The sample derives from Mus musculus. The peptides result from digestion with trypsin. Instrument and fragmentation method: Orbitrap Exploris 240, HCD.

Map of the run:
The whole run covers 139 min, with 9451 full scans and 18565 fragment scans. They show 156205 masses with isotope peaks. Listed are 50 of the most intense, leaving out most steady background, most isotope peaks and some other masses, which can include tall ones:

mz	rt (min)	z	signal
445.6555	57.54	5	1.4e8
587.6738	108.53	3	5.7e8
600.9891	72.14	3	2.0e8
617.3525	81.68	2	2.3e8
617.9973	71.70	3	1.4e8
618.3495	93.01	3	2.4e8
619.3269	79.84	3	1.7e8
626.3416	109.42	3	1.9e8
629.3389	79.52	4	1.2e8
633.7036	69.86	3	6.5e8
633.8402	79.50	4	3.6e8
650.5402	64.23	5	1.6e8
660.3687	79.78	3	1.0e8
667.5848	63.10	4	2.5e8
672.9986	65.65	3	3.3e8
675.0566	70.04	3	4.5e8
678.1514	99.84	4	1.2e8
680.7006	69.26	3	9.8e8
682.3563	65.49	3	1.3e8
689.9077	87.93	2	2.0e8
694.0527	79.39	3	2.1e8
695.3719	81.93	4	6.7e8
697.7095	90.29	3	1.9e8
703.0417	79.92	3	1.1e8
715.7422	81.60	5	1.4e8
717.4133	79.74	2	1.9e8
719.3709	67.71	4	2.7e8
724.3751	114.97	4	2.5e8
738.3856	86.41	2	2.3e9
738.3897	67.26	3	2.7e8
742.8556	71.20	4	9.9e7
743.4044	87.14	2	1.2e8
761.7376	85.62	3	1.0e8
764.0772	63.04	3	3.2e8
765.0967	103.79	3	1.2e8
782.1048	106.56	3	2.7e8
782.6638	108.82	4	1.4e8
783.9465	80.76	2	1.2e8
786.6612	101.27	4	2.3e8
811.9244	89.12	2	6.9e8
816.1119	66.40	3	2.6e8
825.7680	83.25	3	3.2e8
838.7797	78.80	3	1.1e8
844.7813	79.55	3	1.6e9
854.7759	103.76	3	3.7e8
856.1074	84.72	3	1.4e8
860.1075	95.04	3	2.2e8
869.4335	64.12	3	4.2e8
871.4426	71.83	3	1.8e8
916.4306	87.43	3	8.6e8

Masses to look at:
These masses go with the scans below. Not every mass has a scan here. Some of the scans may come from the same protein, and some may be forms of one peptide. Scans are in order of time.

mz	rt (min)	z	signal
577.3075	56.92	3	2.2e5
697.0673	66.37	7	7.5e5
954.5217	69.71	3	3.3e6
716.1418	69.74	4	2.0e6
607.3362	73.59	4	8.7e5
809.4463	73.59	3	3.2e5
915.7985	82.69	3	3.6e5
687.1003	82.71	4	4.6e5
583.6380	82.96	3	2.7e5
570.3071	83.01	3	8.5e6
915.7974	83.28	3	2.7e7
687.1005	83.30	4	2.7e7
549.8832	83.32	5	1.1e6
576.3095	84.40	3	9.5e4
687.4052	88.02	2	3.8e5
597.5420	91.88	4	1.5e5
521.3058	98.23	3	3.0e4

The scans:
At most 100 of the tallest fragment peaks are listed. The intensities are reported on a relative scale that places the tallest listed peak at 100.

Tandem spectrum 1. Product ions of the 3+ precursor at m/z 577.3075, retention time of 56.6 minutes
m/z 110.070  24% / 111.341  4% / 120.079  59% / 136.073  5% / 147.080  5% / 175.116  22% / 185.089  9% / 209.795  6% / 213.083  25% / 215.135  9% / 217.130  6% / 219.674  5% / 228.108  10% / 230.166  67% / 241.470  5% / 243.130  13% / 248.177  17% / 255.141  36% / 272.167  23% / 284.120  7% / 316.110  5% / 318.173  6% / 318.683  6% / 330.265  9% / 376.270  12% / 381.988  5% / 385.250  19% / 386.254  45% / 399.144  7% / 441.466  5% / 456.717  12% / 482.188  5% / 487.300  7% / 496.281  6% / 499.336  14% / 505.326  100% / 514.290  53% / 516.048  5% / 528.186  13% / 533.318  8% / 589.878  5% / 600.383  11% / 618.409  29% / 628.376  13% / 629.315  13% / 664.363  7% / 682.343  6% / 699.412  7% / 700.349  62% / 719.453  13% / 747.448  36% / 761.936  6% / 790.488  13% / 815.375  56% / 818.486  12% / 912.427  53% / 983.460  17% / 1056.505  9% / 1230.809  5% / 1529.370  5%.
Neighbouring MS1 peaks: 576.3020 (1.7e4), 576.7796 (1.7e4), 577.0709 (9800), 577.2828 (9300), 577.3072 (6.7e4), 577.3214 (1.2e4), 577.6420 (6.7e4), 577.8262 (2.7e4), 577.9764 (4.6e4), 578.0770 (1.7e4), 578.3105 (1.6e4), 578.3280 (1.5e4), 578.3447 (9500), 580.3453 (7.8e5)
Leading candidate: FK[TMT6plex]LEAPDADELPR - 99%
Source protein: Aconitate hydratase, mitochondrial (Aco2, Q99KI0)
Peak assignments:
y(1) 175.116
y(2) 272.167
y(3) 385.250
y(4) 514.290
y(5) 629.315
y(6) 700.349
y(7) 815.375
y(8) 912.427
y(8)²⁺ 456.717
y(9) 983.460
b(2) 505.326
b(3) 618.409
b(4) 747.448
b(5) 818.486
y(2)-NH3 255.141
y(4)-H2O 496.281
y(6)-H2O 682.343
a(4) 719.453
a(5) 790.488
internal PD-CO 185.089
internal PD 213.083
internal LE-CO 215.135
internal LE 243.130
internal APD 284.120
internal ADE 316.110
internal PDAD 399.144
internal PDADE 528.186
internal K[TMT6plex]LE 600.383
imm(F) 120.079
whole tag 230.166

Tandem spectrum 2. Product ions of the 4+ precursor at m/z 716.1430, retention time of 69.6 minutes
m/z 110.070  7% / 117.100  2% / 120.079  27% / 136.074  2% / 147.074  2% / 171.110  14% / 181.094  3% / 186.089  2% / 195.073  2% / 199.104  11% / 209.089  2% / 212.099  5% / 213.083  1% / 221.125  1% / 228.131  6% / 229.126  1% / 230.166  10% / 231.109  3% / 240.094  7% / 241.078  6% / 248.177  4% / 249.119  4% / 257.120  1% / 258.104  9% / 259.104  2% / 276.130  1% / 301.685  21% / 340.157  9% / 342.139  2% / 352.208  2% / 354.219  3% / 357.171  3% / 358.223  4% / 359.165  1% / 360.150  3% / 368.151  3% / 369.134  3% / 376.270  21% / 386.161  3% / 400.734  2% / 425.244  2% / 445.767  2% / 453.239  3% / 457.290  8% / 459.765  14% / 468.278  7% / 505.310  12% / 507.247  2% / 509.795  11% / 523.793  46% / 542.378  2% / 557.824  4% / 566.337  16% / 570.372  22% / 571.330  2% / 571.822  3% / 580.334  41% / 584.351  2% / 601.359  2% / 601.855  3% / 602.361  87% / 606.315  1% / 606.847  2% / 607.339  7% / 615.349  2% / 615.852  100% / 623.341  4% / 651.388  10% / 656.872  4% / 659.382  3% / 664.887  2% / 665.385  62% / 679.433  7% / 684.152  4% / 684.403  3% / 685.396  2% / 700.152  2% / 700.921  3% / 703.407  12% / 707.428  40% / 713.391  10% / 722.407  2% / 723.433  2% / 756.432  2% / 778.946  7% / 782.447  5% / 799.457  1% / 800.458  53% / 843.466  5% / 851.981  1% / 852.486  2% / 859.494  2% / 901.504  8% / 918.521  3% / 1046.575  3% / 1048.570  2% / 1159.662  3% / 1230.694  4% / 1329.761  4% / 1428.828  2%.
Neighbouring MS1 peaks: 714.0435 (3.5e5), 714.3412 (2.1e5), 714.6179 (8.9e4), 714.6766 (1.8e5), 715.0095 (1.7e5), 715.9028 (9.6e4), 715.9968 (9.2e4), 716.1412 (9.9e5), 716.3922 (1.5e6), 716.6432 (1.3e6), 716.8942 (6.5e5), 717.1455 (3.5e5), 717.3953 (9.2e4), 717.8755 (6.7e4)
Leading candidate: [TMT6plex]-QVIHPNQIAVVQEQFTPTPEK[TMT6plex] - 99%
Source protein: Citramalyl-CoA lyase, mitochondrial (Clybl, Q8R4N0)
Peak assignments:
y(1) 376.270
y(2) 505.310
y(3) 602.361
y(3)²⁺ 301.685
y(4) 703.407
y(4)²⁺ 352.208
y(5) 800.458
y(5)²⁺ 400.734
y(6) 901.504
y(7) 1048.570
b(1) 358.223
b(2) 457.290
b(3) 570.372
b(4) 707.428
b(4)²⁺ 354.219
b(6) 918.521
b(6)²⁺ 459.765
b(7) 1046.575
b(7)²⁺ 523.793
b(8) 1159.662
b(8)²⁺ 580.334
b(9) 1230.694
b(9)²⁺ 615.852
b(10) 1329.761
b(10)²⁺ 665.385
b(11) 1428.828
b(12)²⁺ 778.946
b(13)²⁺ 843.466
y(3)-H2O 584.351
y(4)-H2O 685.396
y(5)-H2O 782.447
b(8)-H2O²⁺ 571.330
b(8)-NH3²⁺ 571.822
b(9)-H2O²⁺ 606.847
b(9)-NH3²⁺ 607.339
b(10)-NH3²⁺ 656.872
a(3) 542.378
a(4) 679.433
internal AV 171.110
internal TP-H2O 181.094
internal TP 199.104
internal PN 212.099
internal FT-CO 221.125
internal VQ 228.131
internal FT-H2O 231.109
internal QE-H2O 240.094
internal FT 249.119
internal QE 258.104
internal QF 276.130
internal PNQ 340.157
internal VQE 357.171
internal QEQ-H2O 368.151
internal QEQ 386.161
internal PNQI 453.239
internal PNQIAV 623.341
imm(H) 110.070
imm(F) 120.079
whole tag 230.166

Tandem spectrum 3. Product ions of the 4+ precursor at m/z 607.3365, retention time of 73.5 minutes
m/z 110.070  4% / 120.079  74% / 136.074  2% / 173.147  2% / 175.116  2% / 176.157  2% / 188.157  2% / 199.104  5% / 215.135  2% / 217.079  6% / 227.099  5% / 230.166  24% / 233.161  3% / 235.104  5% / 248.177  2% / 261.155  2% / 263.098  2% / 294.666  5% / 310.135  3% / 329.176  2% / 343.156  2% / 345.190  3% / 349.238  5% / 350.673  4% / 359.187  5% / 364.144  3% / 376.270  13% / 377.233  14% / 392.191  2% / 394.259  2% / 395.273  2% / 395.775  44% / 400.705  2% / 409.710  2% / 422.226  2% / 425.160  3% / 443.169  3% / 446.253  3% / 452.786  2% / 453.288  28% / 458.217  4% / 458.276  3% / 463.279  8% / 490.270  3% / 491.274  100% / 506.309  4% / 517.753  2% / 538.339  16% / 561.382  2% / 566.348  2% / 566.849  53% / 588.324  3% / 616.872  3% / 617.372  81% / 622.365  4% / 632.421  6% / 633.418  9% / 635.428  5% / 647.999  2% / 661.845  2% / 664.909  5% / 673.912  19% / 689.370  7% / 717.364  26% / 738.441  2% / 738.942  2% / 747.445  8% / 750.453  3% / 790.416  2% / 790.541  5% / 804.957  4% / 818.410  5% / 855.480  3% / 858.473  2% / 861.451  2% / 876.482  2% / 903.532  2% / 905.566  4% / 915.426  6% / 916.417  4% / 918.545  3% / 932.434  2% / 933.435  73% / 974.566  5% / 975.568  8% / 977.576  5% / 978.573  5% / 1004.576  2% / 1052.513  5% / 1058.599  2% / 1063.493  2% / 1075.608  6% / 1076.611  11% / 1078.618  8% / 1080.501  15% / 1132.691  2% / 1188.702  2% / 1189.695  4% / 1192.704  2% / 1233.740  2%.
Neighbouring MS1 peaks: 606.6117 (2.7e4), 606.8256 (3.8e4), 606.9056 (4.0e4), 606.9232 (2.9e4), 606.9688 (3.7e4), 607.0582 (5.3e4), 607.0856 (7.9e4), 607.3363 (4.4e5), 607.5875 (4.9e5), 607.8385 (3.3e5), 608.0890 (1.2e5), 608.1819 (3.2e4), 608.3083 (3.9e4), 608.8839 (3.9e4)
Leading candidate: [TMT6plex]-FNPETDFLTGK[Acetyl]DGK[TMT6plex]K[TMT6plex] - 90%
Source protein: Aconitate hydratase, mitochondrial (Aco2, Q99KI0)
Peak assignments:
y(1) 376.270
y(3) 790.541
y(3)²⁺ 395.775
y(4) 905.566
y(4)²⁺ 453.288
y(5)²⁺ 538.339
y(6) 1132.691
y(6)²⁺ 566.849
y(7) 1233.740
y(7)²⁺ 617.372
y(8)²⁺ 673.912
y(9)²⁺ 747.445
y(10)²⁺ 804.957
y(11)²⁺ 855.480
b(1) 377.233
b(2) 491.274
b(3) 588.324
b(4) 717.364
b(5) 818.410
b(6) 933.435
b(7) 1080.501
y(8)-H2O²⁺ 664.909
y(9)-H2O²⁺ 738.441
b(6)-H2O 915.426
b(6)-NH3 916.417
a(1) 349.238
a(2) 463.279
a(4) 689.370
a(5) 790.416
a(7) 1052.513
internal PE-CO 199.104
internal LT 215.135
internal TD 217.079
internal PE 227.099
internal FL-CO 233.161
internal DF-CO 235.104
internal FL 261.155
internal DF 263.098
internal TGK[Acetyl] 329.176
internal GK[Acetyl]D 343.156
internal TDF 364.144
internal PETD 443.169
imm(F) 120.079
whole tag 230.166
y(9)-H2O²⁺ isotope 738.942

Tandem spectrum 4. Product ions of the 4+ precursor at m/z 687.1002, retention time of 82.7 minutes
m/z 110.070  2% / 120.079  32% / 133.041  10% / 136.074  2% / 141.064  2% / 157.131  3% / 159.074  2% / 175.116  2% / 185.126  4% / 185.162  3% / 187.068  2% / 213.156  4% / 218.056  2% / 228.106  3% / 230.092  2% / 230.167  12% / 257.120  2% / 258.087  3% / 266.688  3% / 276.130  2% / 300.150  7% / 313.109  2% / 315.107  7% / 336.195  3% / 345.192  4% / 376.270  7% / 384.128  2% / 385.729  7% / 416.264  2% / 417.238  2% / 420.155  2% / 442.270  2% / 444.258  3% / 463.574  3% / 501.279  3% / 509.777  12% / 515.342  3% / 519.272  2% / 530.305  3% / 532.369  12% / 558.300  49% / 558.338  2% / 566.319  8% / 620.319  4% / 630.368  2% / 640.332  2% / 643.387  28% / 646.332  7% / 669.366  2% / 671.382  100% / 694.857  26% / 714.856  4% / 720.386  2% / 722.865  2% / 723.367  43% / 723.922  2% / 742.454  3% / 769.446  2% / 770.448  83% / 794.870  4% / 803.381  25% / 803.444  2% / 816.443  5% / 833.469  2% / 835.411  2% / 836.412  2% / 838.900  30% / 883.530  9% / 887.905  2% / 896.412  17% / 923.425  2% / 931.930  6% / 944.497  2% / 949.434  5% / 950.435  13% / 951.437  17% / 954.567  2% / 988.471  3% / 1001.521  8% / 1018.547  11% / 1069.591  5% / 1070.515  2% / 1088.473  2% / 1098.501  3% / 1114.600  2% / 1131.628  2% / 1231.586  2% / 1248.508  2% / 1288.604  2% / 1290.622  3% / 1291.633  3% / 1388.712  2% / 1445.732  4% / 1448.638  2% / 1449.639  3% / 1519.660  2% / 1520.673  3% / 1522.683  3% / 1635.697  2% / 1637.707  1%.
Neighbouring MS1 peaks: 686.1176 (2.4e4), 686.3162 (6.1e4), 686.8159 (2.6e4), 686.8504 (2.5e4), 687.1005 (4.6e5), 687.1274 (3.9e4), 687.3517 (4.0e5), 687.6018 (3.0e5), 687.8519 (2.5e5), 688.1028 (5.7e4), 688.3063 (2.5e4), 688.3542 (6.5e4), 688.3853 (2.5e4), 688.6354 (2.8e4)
Leading candidate: [TMT6plex]-DVGGIVLAN[Deamidated]AC[Carbamidomethyl]GPC[Carbamidomethyl]IGQWDRK[TMT6plex] - 99%
Source protein: Aconitate hydratase, mitochondrial (Aco2, Q99KI0)
Peak assignments:
y(1) 376.270
y(2) 532.369
y(2)²⁺ 266.688
y(4) 833.469
y(4)²⁺ 417.238
y(6) 1018.547
y(6)²⁺ 509.777
y(7) 1131.628
y(7)²⁺ 566.319
y(8)²⁺ 646.332
y(9) 1388.712
y(9)²⁺ 694.857
y(9)³⁺ 463.574
y(10) 1445.732
y(10)²⁺ 723.367
y(11)²⁺ 803.381
y(12)²⁺ 838.900
y(13)²⁺ 896.412
y(14)²⁺ 931.930
y(15)²⁺ 988.471
b(1) 345.192
b(2) 444.258
b(3) 501.279
b(4) 558.300
b(5) 671.382
b(6) 770.448
b(7) 883.530
b(8) 954.567
b(9) 1069.591
y(2)-NH3 515.342
y(3)-NH3 630.368
y(4)-NH3 816.443
y(5)-NH3 944.497
y(6)-NH3 1001.521
y(7)-NH3 1114.600
y(10)-NH3²⁺ 714.856
y(11)-NH3²⁺ 794.870
y(13)-NH3²⁺ 887.905
y(14)-NH3²⁺ 923.425
a(2) 416.264
a(4) 530.305
a(5) 643.387
a(6) 742.454
internal LA-CO 157.131
internal AN[Deamidated]-CO 159.074
internal LA 185.126
internal IV-CO 185.162
internal AN[Deamidated] 187.068
internal IV 213.156
internal C[Carbamidomethyl]G 218.056
internal PC[Carbamidomethyl]-CO 230.092
internal PC[Carbamidomethyl] 258.087
internal LAN[Deamidated] 300.150
internal C[Carbamidomethyl]GP 315.107
imm(C(cam)) 133.041
whole tag 230.167

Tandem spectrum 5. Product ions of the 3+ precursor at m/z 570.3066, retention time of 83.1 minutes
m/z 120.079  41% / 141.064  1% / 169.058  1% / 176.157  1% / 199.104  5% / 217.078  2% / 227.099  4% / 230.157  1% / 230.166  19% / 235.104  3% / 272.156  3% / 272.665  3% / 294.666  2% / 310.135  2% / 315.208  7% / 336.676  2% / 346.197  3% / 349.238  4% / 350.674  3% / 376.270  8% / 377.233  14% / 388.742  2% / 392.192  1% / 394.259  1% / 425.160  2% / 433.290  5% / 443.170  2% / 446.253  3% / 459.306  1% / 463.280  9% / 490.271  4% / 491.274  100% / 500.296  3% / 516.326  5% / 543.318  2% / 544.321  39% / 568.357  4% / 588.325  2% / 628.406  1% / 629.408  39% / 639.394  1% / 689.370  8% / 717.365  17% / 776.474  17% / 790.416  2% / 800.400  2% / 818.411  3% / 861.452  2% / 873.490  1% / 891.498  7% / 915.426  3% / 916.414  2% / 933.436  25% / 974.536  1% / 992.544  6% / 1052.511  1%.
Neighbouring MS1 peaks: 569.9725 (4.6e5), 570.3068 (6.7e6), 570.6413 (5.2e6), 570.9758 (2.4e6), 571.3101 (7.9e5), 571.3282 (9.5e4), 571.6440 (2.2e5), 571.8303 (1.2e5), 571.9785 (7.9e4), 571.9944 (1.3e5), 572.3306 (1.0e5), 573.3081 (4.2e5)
Relative to scan 3, the neutral mass is about 717.42 Da lighter. Recurring here: scan 3's b(1), b(2), b(3), b(4), b(5), b(6) and y(1). Moved by the same mass, divided by the ion's charge: scan 3's y(7) to 516.326 (y(3) here), y(8)²⁺ to 315.208 (y(4)²⁺ here), y(9)²⁺ to 388.742 (y(5)²⁺ here), y(10)²⁺ to 446.253 (y(6)²⁺ here).
Leading candidate: [TMT6plex]-FNPETDFLT[Dehydrated]GK[TMT6plex] - 90%
Source protein: Aconitate hydratase, mitochondrial (Aco2, Q99KI0)
Peak assignments:
y(1) 376.270
y(2) 433.290
y(3) 516.326
y(4) 629.408
y(4)²⁺ 315.208
y(5) 776.474
y(5)²⁺ 388.742
y(6) 891.498
y(6)²⁺ 446.253
y(7) 992.544
b(1) 377.233
b(2) 491.274
b(3) 588.325
b(4) 717.365
b(5) 818.411
b(6) 933.436
y(6)-H2O 873.490
y(7)-H2O 974.536
b(5)-H2O 800.400
b(6)-H2O 915.426
b(6)-NH3 916.414
a(1) 349.238
a(2) 463.280
a(4) 689.370
a(5) 790.416
internal T[Dehydrated]G 141.064
internal PE-CO 199.104
internal TD 217.078
internal PE 227.099
internal PETD 443.170
imm(F) 120.079
whole tag 230.166

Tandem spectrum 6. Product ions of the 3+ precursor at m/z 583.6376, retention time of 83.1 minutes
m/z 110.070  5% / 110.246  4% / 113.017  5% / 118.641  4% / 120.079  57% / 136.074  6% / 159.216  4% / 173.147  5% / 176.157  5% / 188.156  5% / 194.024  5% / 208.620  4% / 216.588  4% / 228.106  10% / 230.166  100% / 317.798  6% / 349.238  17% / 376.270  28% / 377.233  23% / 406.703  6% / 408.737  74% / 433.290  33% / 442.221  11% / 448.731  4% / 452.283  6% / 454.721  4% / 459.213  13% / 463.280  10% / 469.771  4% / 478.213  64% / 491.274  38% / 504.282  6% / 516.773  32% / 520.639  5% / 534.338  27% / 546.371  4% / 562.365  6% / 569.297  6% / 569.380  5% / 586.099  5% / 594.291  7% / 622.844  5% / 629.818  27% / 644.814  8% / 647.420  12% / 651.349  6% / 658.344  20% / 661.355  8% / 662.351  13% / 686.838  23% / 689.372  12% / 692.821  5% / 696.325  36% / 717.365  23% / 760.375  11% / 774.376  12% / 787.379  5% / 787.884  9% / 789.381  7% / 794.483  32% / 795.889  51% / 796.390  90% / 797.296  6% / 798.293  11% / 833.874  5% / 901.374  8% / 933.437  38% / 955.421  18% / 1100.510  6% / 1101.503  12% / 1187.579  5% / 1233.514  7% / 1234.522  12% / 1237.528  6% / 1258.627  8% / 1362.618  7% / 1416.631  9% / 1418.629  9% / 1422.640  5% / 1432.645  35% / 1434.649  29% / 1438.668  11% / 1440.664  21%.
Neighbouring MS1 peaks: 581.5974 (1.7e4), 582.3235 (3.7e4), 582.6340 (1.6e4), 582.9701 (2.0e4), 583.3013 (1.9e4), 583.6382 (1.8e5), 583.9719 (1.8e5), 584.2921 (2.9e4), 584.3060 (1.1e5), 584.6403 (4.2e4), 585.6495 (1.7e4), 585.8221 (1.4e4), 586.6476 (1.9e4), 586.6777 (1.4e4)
Relative to scan 5, this peptide measures about 39.99 Da heavier. Shared peaks include that scan's b(1), b(2), b(4), y(1) and y(2).
Leading candidate: [TMT6plex]-FNPETDFLTGK[TMT6plex] and a sodium ion in place of a proton (+21.982 Da), position not fixed by the fragments - 90%
Source protein: Aconitate hydratase, mitochondrial (Aco2, Q99KI0)
Peak assignments:
y(1) 376.270
y(2) 433.290
y(3) 534.338
y(4) 647.420
y(5) 794.483
y(7)²⁺ 516.773
y(9) 1258.627
y(9)²⁺ 629.818
y(10)²⁺ 686.838
b(1) 377.233
b(2) 491.274
b(4) 717.365
b(6) 955.421
a(1) 349.238
a(2) 463.280
a(4) 689.372
imm(F) 120.079
whole tag 230.166

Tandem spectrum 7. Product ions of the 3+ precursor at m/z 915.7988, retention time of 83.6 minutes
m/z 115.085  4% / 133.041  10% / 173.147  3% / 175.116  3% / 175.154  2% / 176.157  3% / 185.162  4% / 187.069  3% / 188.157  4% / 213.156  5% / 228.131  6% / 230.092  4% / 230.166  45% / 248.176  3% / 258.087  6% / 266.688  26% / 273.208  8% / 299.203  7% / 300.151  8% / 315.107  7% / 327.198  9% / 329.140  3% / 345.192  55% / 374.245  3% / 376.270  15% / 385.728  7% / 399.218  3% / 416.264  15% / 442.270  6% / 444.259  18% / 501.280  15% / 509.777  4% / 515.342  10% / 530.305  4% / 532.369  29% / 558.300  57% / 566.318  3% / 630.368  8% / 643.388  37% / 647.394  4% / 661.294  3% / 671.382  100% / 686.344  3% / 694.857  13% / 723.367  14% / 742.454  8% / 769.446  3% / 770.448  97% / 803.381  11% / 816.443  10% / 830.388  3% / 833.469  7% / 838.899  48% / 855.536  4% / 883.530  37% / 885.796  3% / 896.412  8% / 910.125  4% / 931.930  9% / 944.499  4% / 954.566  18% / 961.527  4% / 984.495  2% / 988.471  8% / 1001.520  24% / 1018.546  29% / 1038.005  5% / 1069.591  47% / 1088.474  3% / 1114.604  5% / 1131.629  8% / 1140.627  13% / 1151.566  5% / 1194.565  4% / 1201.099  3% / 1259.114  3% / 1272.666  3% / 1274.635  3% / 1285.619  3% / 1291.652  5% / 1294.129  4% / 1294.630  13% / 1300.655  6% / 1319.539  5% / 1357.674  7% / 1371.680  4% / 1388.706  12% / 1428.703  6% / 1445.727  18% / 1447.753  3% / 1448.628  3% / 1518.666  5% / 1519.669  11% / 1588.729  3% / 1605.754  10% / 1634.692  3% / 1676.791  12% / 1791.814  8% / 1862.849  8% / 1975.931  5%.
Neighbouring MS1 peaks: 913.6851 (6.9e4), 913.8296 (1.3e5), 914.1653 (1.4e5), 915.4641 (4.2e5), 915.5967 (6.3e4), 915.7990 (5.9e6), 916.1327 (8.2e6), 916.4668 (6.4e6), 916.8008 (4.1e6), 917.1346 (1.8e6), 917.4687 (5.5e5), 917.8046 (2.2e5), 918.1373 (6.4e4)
The same neutral mass as scan 4, in a different charge state. Recurring here: that scan's y(9)²⁺, y(10), y(10)²⁺, y(11)²⁺, y(12)²⁺, y(13)²⁺, y(14)²⁺ and y(15)²⁺.
Leading candidate: [TMT6plex]-DVGGIVLAN[Deamidated]AC[Carbamidomethyl]GPC[Carbamidomethyl]IGQWDRK[TMT6plex] - 99%
Source protein: Aconitate hydratase, mitochondrial (Aco2, Q99KI0)
Peak assignments:
y(1) 376.270
y(2) 532.369
y(2)²⁺ 266.688
y(3) 647.394
y(4) 833.469
y(5) 961.527
y(6) 1018.546
y(6)²⁺ 509.777
y(7) 1131.629
y(7)²⁺ 566.318
y(8) 1291.652
y(9) 1388.706
y(9)²⁺ 694.857
y(10) 1445.727
y(10)²⁺ 723.367
y(11) 1605.754
y(11)²⁺ 803.381
y(12) 1676.791
y(12)²⁺ 838.899
y(13) 1791.814
y(13)²⁺ 896.412
y(14) 1862.849
y(14)²⁺ 931.930
y(15) 1975.931
y(15)²⁺ 988.471
y(16)²⁺ 1038.005
y(19)²⁺ 1151.566
y(20)²⁺ 1201.099
b(1) 345.192
b(2) 444.259
b(3) 501.280
b(4) 558.300
b(5) 671.382
b(6) 770.448
b(7) 883.530
b(8) 954.566
b(9) 1069.591
b(10) 1140.627
b(11) 1300.655
b(12) 1357.674
y(2)-NH3 515.342
y(3)-NH3 630.368
y(4)-NH3 816.443
y(5)-NH3 944.499
y(6)-NH3 1001.520
y(7)-NH3 1114.604
y(8)-NH3 1274.635
y(9)-NH3 1371.680
y(9)-NH3²⁺ 686.344
y(10)-NH3 1428.703
y(11)-NH3 1588.729
y(12)-NH3²⁺ 830.388
a(2) 416.264
a(4) 530.305
a(5) 643.388
a(6) 742.454
a(7) 855.536
a(11) 1272.666
precursor-NH3³⁺ 910.125
internal IV-CO 185.162
internal AN[Deamidated] 187.069
internal IV 213.156
internal GGI 228.131
internal PC[Carbamidomethyl]-CO 230.092
internal PC[Carbamidomethyl] 258.087
internal LAN[Deamidated] 300.151
internal C[Carbamidomethyl]GP 315.107
internal VGGI 327.198
internal VLAN[Deamidated] 399.218
imm(C(cam)) 133.041
whole tag 230.166

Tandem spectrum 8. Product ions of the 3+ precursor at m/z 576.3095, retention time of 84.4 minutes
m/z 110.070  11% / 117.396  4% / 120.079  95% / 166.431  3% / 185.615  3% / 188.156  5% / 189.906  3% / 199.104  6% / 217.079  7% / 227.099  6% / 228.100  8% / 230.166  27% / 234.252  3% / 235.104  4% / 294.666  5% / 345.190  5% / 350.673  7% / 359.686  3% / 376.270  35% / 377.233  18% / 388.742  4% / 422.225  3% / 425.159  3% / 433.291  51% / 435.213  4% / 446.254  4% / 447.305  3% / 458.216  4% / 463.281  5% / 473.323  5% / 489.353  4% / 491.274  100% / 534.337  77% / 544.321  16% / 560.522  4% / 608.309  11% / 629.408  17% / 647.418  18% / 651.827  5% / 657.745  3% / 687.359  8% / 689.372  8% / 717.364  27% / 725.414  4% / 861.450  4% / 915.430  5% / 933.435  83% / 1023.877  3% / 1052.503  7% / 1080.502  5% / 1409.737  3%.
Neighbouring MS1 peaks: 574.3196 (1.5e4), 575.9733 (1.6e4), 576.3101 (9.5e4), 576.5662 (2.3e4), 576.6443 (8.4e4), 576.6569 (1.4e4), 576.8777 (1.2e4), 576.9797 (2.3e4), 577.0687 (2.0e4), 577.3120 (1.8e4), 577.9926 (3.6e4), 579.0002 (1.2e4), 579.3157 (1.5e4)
Compared with scan 5, the neutral mass is about 18.01 Da heavier. Recurring here: that scan's b(1), b(2), b(4), b(6), y(1) and y(2). Shifted by that mass: that scan's y(3) to 534.337, y(4) to 647.418.
Leading candidate: [TMT6plex]-FNPETDFLTGK[TMT6plex] - 99%
Source protein: Aconitate hydratase, mitochondrial (Aco2, Q99KI0)
Peak assignments:
y(1) 376.270
y(2) 433.291
y(3) 534.337
y(4) 647.418
b(1) 377.233
b(2) 491.274
b(4) 717.364
b(6) 933.435
b(7) 1080.502
y(4)-H2O 629.408
y(5)-H2O²⁺ 388.742
y(6)-H2O²⁺ 446.254
b(6)-H2O 915.430
a(2) 463.281
a(4) 689.372
a(7) 1052.503
internal PE-CO 199.104
internal TD 217.079
internal PE 227.099
imm(F) 120.079
whole tag 230.166

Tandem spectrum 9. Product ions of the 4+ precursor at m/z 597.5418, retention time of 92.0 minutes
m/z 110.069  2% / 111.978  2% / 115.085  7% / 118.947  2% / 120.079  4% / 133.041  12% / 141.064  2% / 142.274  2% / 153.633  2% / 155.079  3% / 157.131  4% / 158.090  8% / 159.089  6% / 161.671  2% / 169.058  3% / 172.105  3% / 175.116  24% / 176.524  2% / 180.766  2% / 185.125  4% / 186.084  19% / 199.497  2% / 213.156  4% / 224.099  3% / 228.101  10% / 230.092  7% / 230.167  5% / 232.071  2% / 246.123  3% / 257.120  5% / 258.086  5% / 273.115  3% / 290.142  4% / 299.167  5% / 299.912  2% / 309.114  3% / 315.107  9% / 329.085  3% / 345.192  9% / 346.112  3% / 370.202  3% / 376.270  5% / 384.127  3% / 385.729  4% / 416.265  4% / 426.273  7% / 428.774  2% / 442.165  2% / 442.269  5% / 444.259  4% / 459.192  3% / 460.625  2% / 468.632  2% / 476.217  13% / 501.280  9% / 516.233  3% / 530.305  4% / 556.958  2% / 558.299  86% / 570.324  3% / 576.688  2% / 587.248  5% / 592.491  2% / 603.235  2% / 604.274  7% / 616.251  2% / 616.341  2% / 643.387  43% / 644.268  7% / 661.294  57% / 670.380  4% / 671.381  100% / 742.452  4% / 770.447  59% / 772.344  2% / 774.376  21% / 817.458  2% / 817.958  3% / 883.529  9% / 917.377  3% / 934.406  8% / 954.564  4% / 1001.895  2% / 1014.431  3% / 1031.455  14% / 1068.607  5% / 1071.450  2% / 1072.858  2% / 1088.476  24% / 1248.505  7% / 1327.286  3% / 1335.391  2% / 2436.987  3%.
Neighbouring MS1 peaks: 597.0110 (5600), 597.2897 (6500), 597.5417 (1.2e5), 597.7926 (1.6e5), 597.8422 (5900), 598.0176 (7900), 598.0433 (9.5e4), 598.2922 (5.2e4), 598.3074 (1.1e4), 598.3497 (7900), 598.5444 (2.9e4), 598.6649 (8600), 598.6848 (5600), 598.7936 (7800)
Relative to scan 4, this peptide measures about 358.23 Da lighter. Shared peaks include scan 4's b(1), b(2), b(3), b(4), b(5), b(6), b(7) and b(8).
Leading candidate: [TMT6plex]-DVGGIVLANAC[Carbamidomethyl]GPC[Carbamidomethyl]IGQWDR - 99%
Source protein: Aconitate hydratase, mitochondrial (Aco2, Q99KI0)
Peak assignments:
y(1) 175.116
y(2) 290.142
y(3) 476.217
y(4) 604.274
y(5) 661.294
y(6) 774.376
y(7) 934.406
y(8) 1031.455
y(8)²⁺ 516.233
y(9) 1088.476
y(10) 1248.505
b(1) 345.192
b(2) 444.259
b(3) 501.280
b(4) 558.299
b(5) 671.381
b(6) 770.447
b(7) 883.529
b(8) 954.564
b(9) 1068.607
y(1)-NH3 158.090
y(2)-NH3 273.115
y(3)-NH3 459.192
y(4)-NH3 587.248
y(5)-NH3 644.268
y(7)-NH3 917.377
y(8)-NH3 1014.431
y(9)-NH3 1071.450
a(2) 416.265
a(4) 530.305
a(5) 643.387
a(6) 742.452
internal GP 155.079
internal LA-CO 157.131
internal LA 185.125
internal AN 186.084
internal IV 213.156
internal PC[Carbamidomethyl]-CO 230.092
internal AC[Carbamidomethyl] 232.071
internal ANA 257.120
internal PC[Carbamidomethyl] 258.086
internal LAN 299.167
internal C[Carbamidomethyl]GP 315.107
internal NAC[Carbamidomethyl] 346.112
internal LANA 370.202
imm(C(cam)) 133.041
imm(W) 159.089
whole tag 230.167

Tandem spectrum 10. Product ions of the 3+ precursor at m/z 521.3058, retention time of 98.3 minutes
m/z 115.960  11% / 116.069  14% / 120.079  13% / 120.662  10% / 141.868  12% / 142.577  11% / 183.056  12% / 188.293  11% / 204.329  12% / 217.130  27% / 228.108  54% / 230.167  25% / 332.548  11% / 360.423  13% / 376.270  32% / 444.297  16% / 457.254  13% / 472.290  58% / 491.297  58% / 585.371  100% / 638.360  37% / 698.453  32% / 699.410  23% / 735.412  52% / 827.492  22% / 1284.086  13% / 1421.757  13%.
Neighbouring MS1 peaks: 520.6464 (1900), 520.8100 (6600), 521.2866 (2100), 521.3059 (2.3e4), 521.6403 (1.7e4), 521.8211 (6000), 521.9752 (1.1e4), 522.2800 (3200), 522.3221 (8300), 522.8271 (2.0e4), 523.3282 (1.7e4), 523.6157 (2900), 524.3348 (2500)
Leading candidate: [TMT6plex]-LQ[Deamidated]LLEPFDK[TMT6plex] - 98%
Source protein: Aconitate hydratase, mitochondrial (Aco2, Q99KI0)
Peak assignments:
y(1) 376.270
y(2) 491.297
y(3) 638.360
y(4) 735.412
b(2) 472.290
b(3) 585.371
b(4) 698.453
b(5) 827.492
a(2) 444.297
imm(F) 120.079
whole tag 230.167

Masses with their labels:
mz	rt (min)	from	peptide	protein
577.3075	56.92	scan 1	FK[TMT6plex]LEAPDADELPR	Aco2
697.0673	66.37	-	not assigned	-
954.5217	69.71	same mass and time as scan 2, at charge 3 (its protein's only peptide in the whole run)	[TMT6plex]-QVIHPNQIAVVQEQFTPTPEK[TMT6plex]	Clybl (rests on one peptide)
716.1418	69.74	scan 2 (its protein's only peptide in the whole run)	[TMT6plex]-QVIHPNQIAVVQEQFTPTPEK[TMT6plex]	Clybl (rests on one peptide)
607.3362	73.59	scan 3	[TMT6plex]-FNPETDFLTGK[Acetyl]DGK[TMT6plex]K[TMT6plex]	Aco2
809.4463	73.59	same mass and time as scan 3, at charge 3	[TMT6plex]-FNPETDFLTGK[Acetyl]DGK[TMT6plex]K[TMT6plex]	Aco2
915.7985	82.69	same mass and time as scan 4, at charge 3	[TMT6plex]-DVGGIVLAN[Deamidated]AC[Carbamidomethyl]GPC[Carbamidomethyl]IGQWDRK[TMT6plex]	Aco2
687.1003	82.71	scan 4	[TMT6plex]-DVGGIVLAN[Deamidated]AC[Carbamidomethyl]GPC[Carbamidomethyl]IGQWDRK[TMT6plex]	Aco2
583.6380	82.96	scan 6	[TMT6plex]-FNPETDFLTGK[TMT6plex] with a sodium ion in place of a proton (+21.982 Da); the site is not settled	Aco2
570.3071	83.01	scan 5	[TMT6plex]-FNPETDFLT[Dehydrated]GK[TMT6plex]	Aco2
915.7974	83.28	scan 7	[TMT6plex]-DVGGIVLAN[Deamidated]AC[Carbamidomethyl]GPC[Carbamidomethyl]IGQWDRK[TMT6plex]	Aco2
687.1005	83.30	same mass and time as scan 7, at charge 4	[TMT6plex]-DVGGIVLAN[Deamidated]AC[Carbamidomethyl]GPC[Carbamidomethyl]IGQWDRK[TMT6plex]	Aco2
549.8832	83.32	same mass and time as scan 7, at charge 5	[TMT6plex]-DVGGIVLAN[Deamidated]AC[Carbamidomethyl]GPC[Carbamidomethyl]IGQWDRK[TMT6plex]	Aco2
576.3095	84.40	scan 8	[TMT6plex]-FNPETDFLTGK[TMT6plex]	Aco2
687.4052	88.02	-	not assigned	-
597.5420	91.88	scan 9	[TMT6plex]-DVGGIVLANAC[Carbamidomethyl]GPC[Carbamidomethyl]IGQWDR	Aco2
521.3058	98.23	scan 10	[TMT6plex]-LQ[Deamidated]LLEPFDK[TMT6plex]	Aco2

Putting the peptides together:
- Scans 1, 3, 4, 5, 6, 7, 8, 9 and 10: 6 peptides of Aconitate hydratase, mitochondrial (Aco2, Q99KI0). These scans cover residues 438-458, 507-534 and 565-573 of its 780 residues.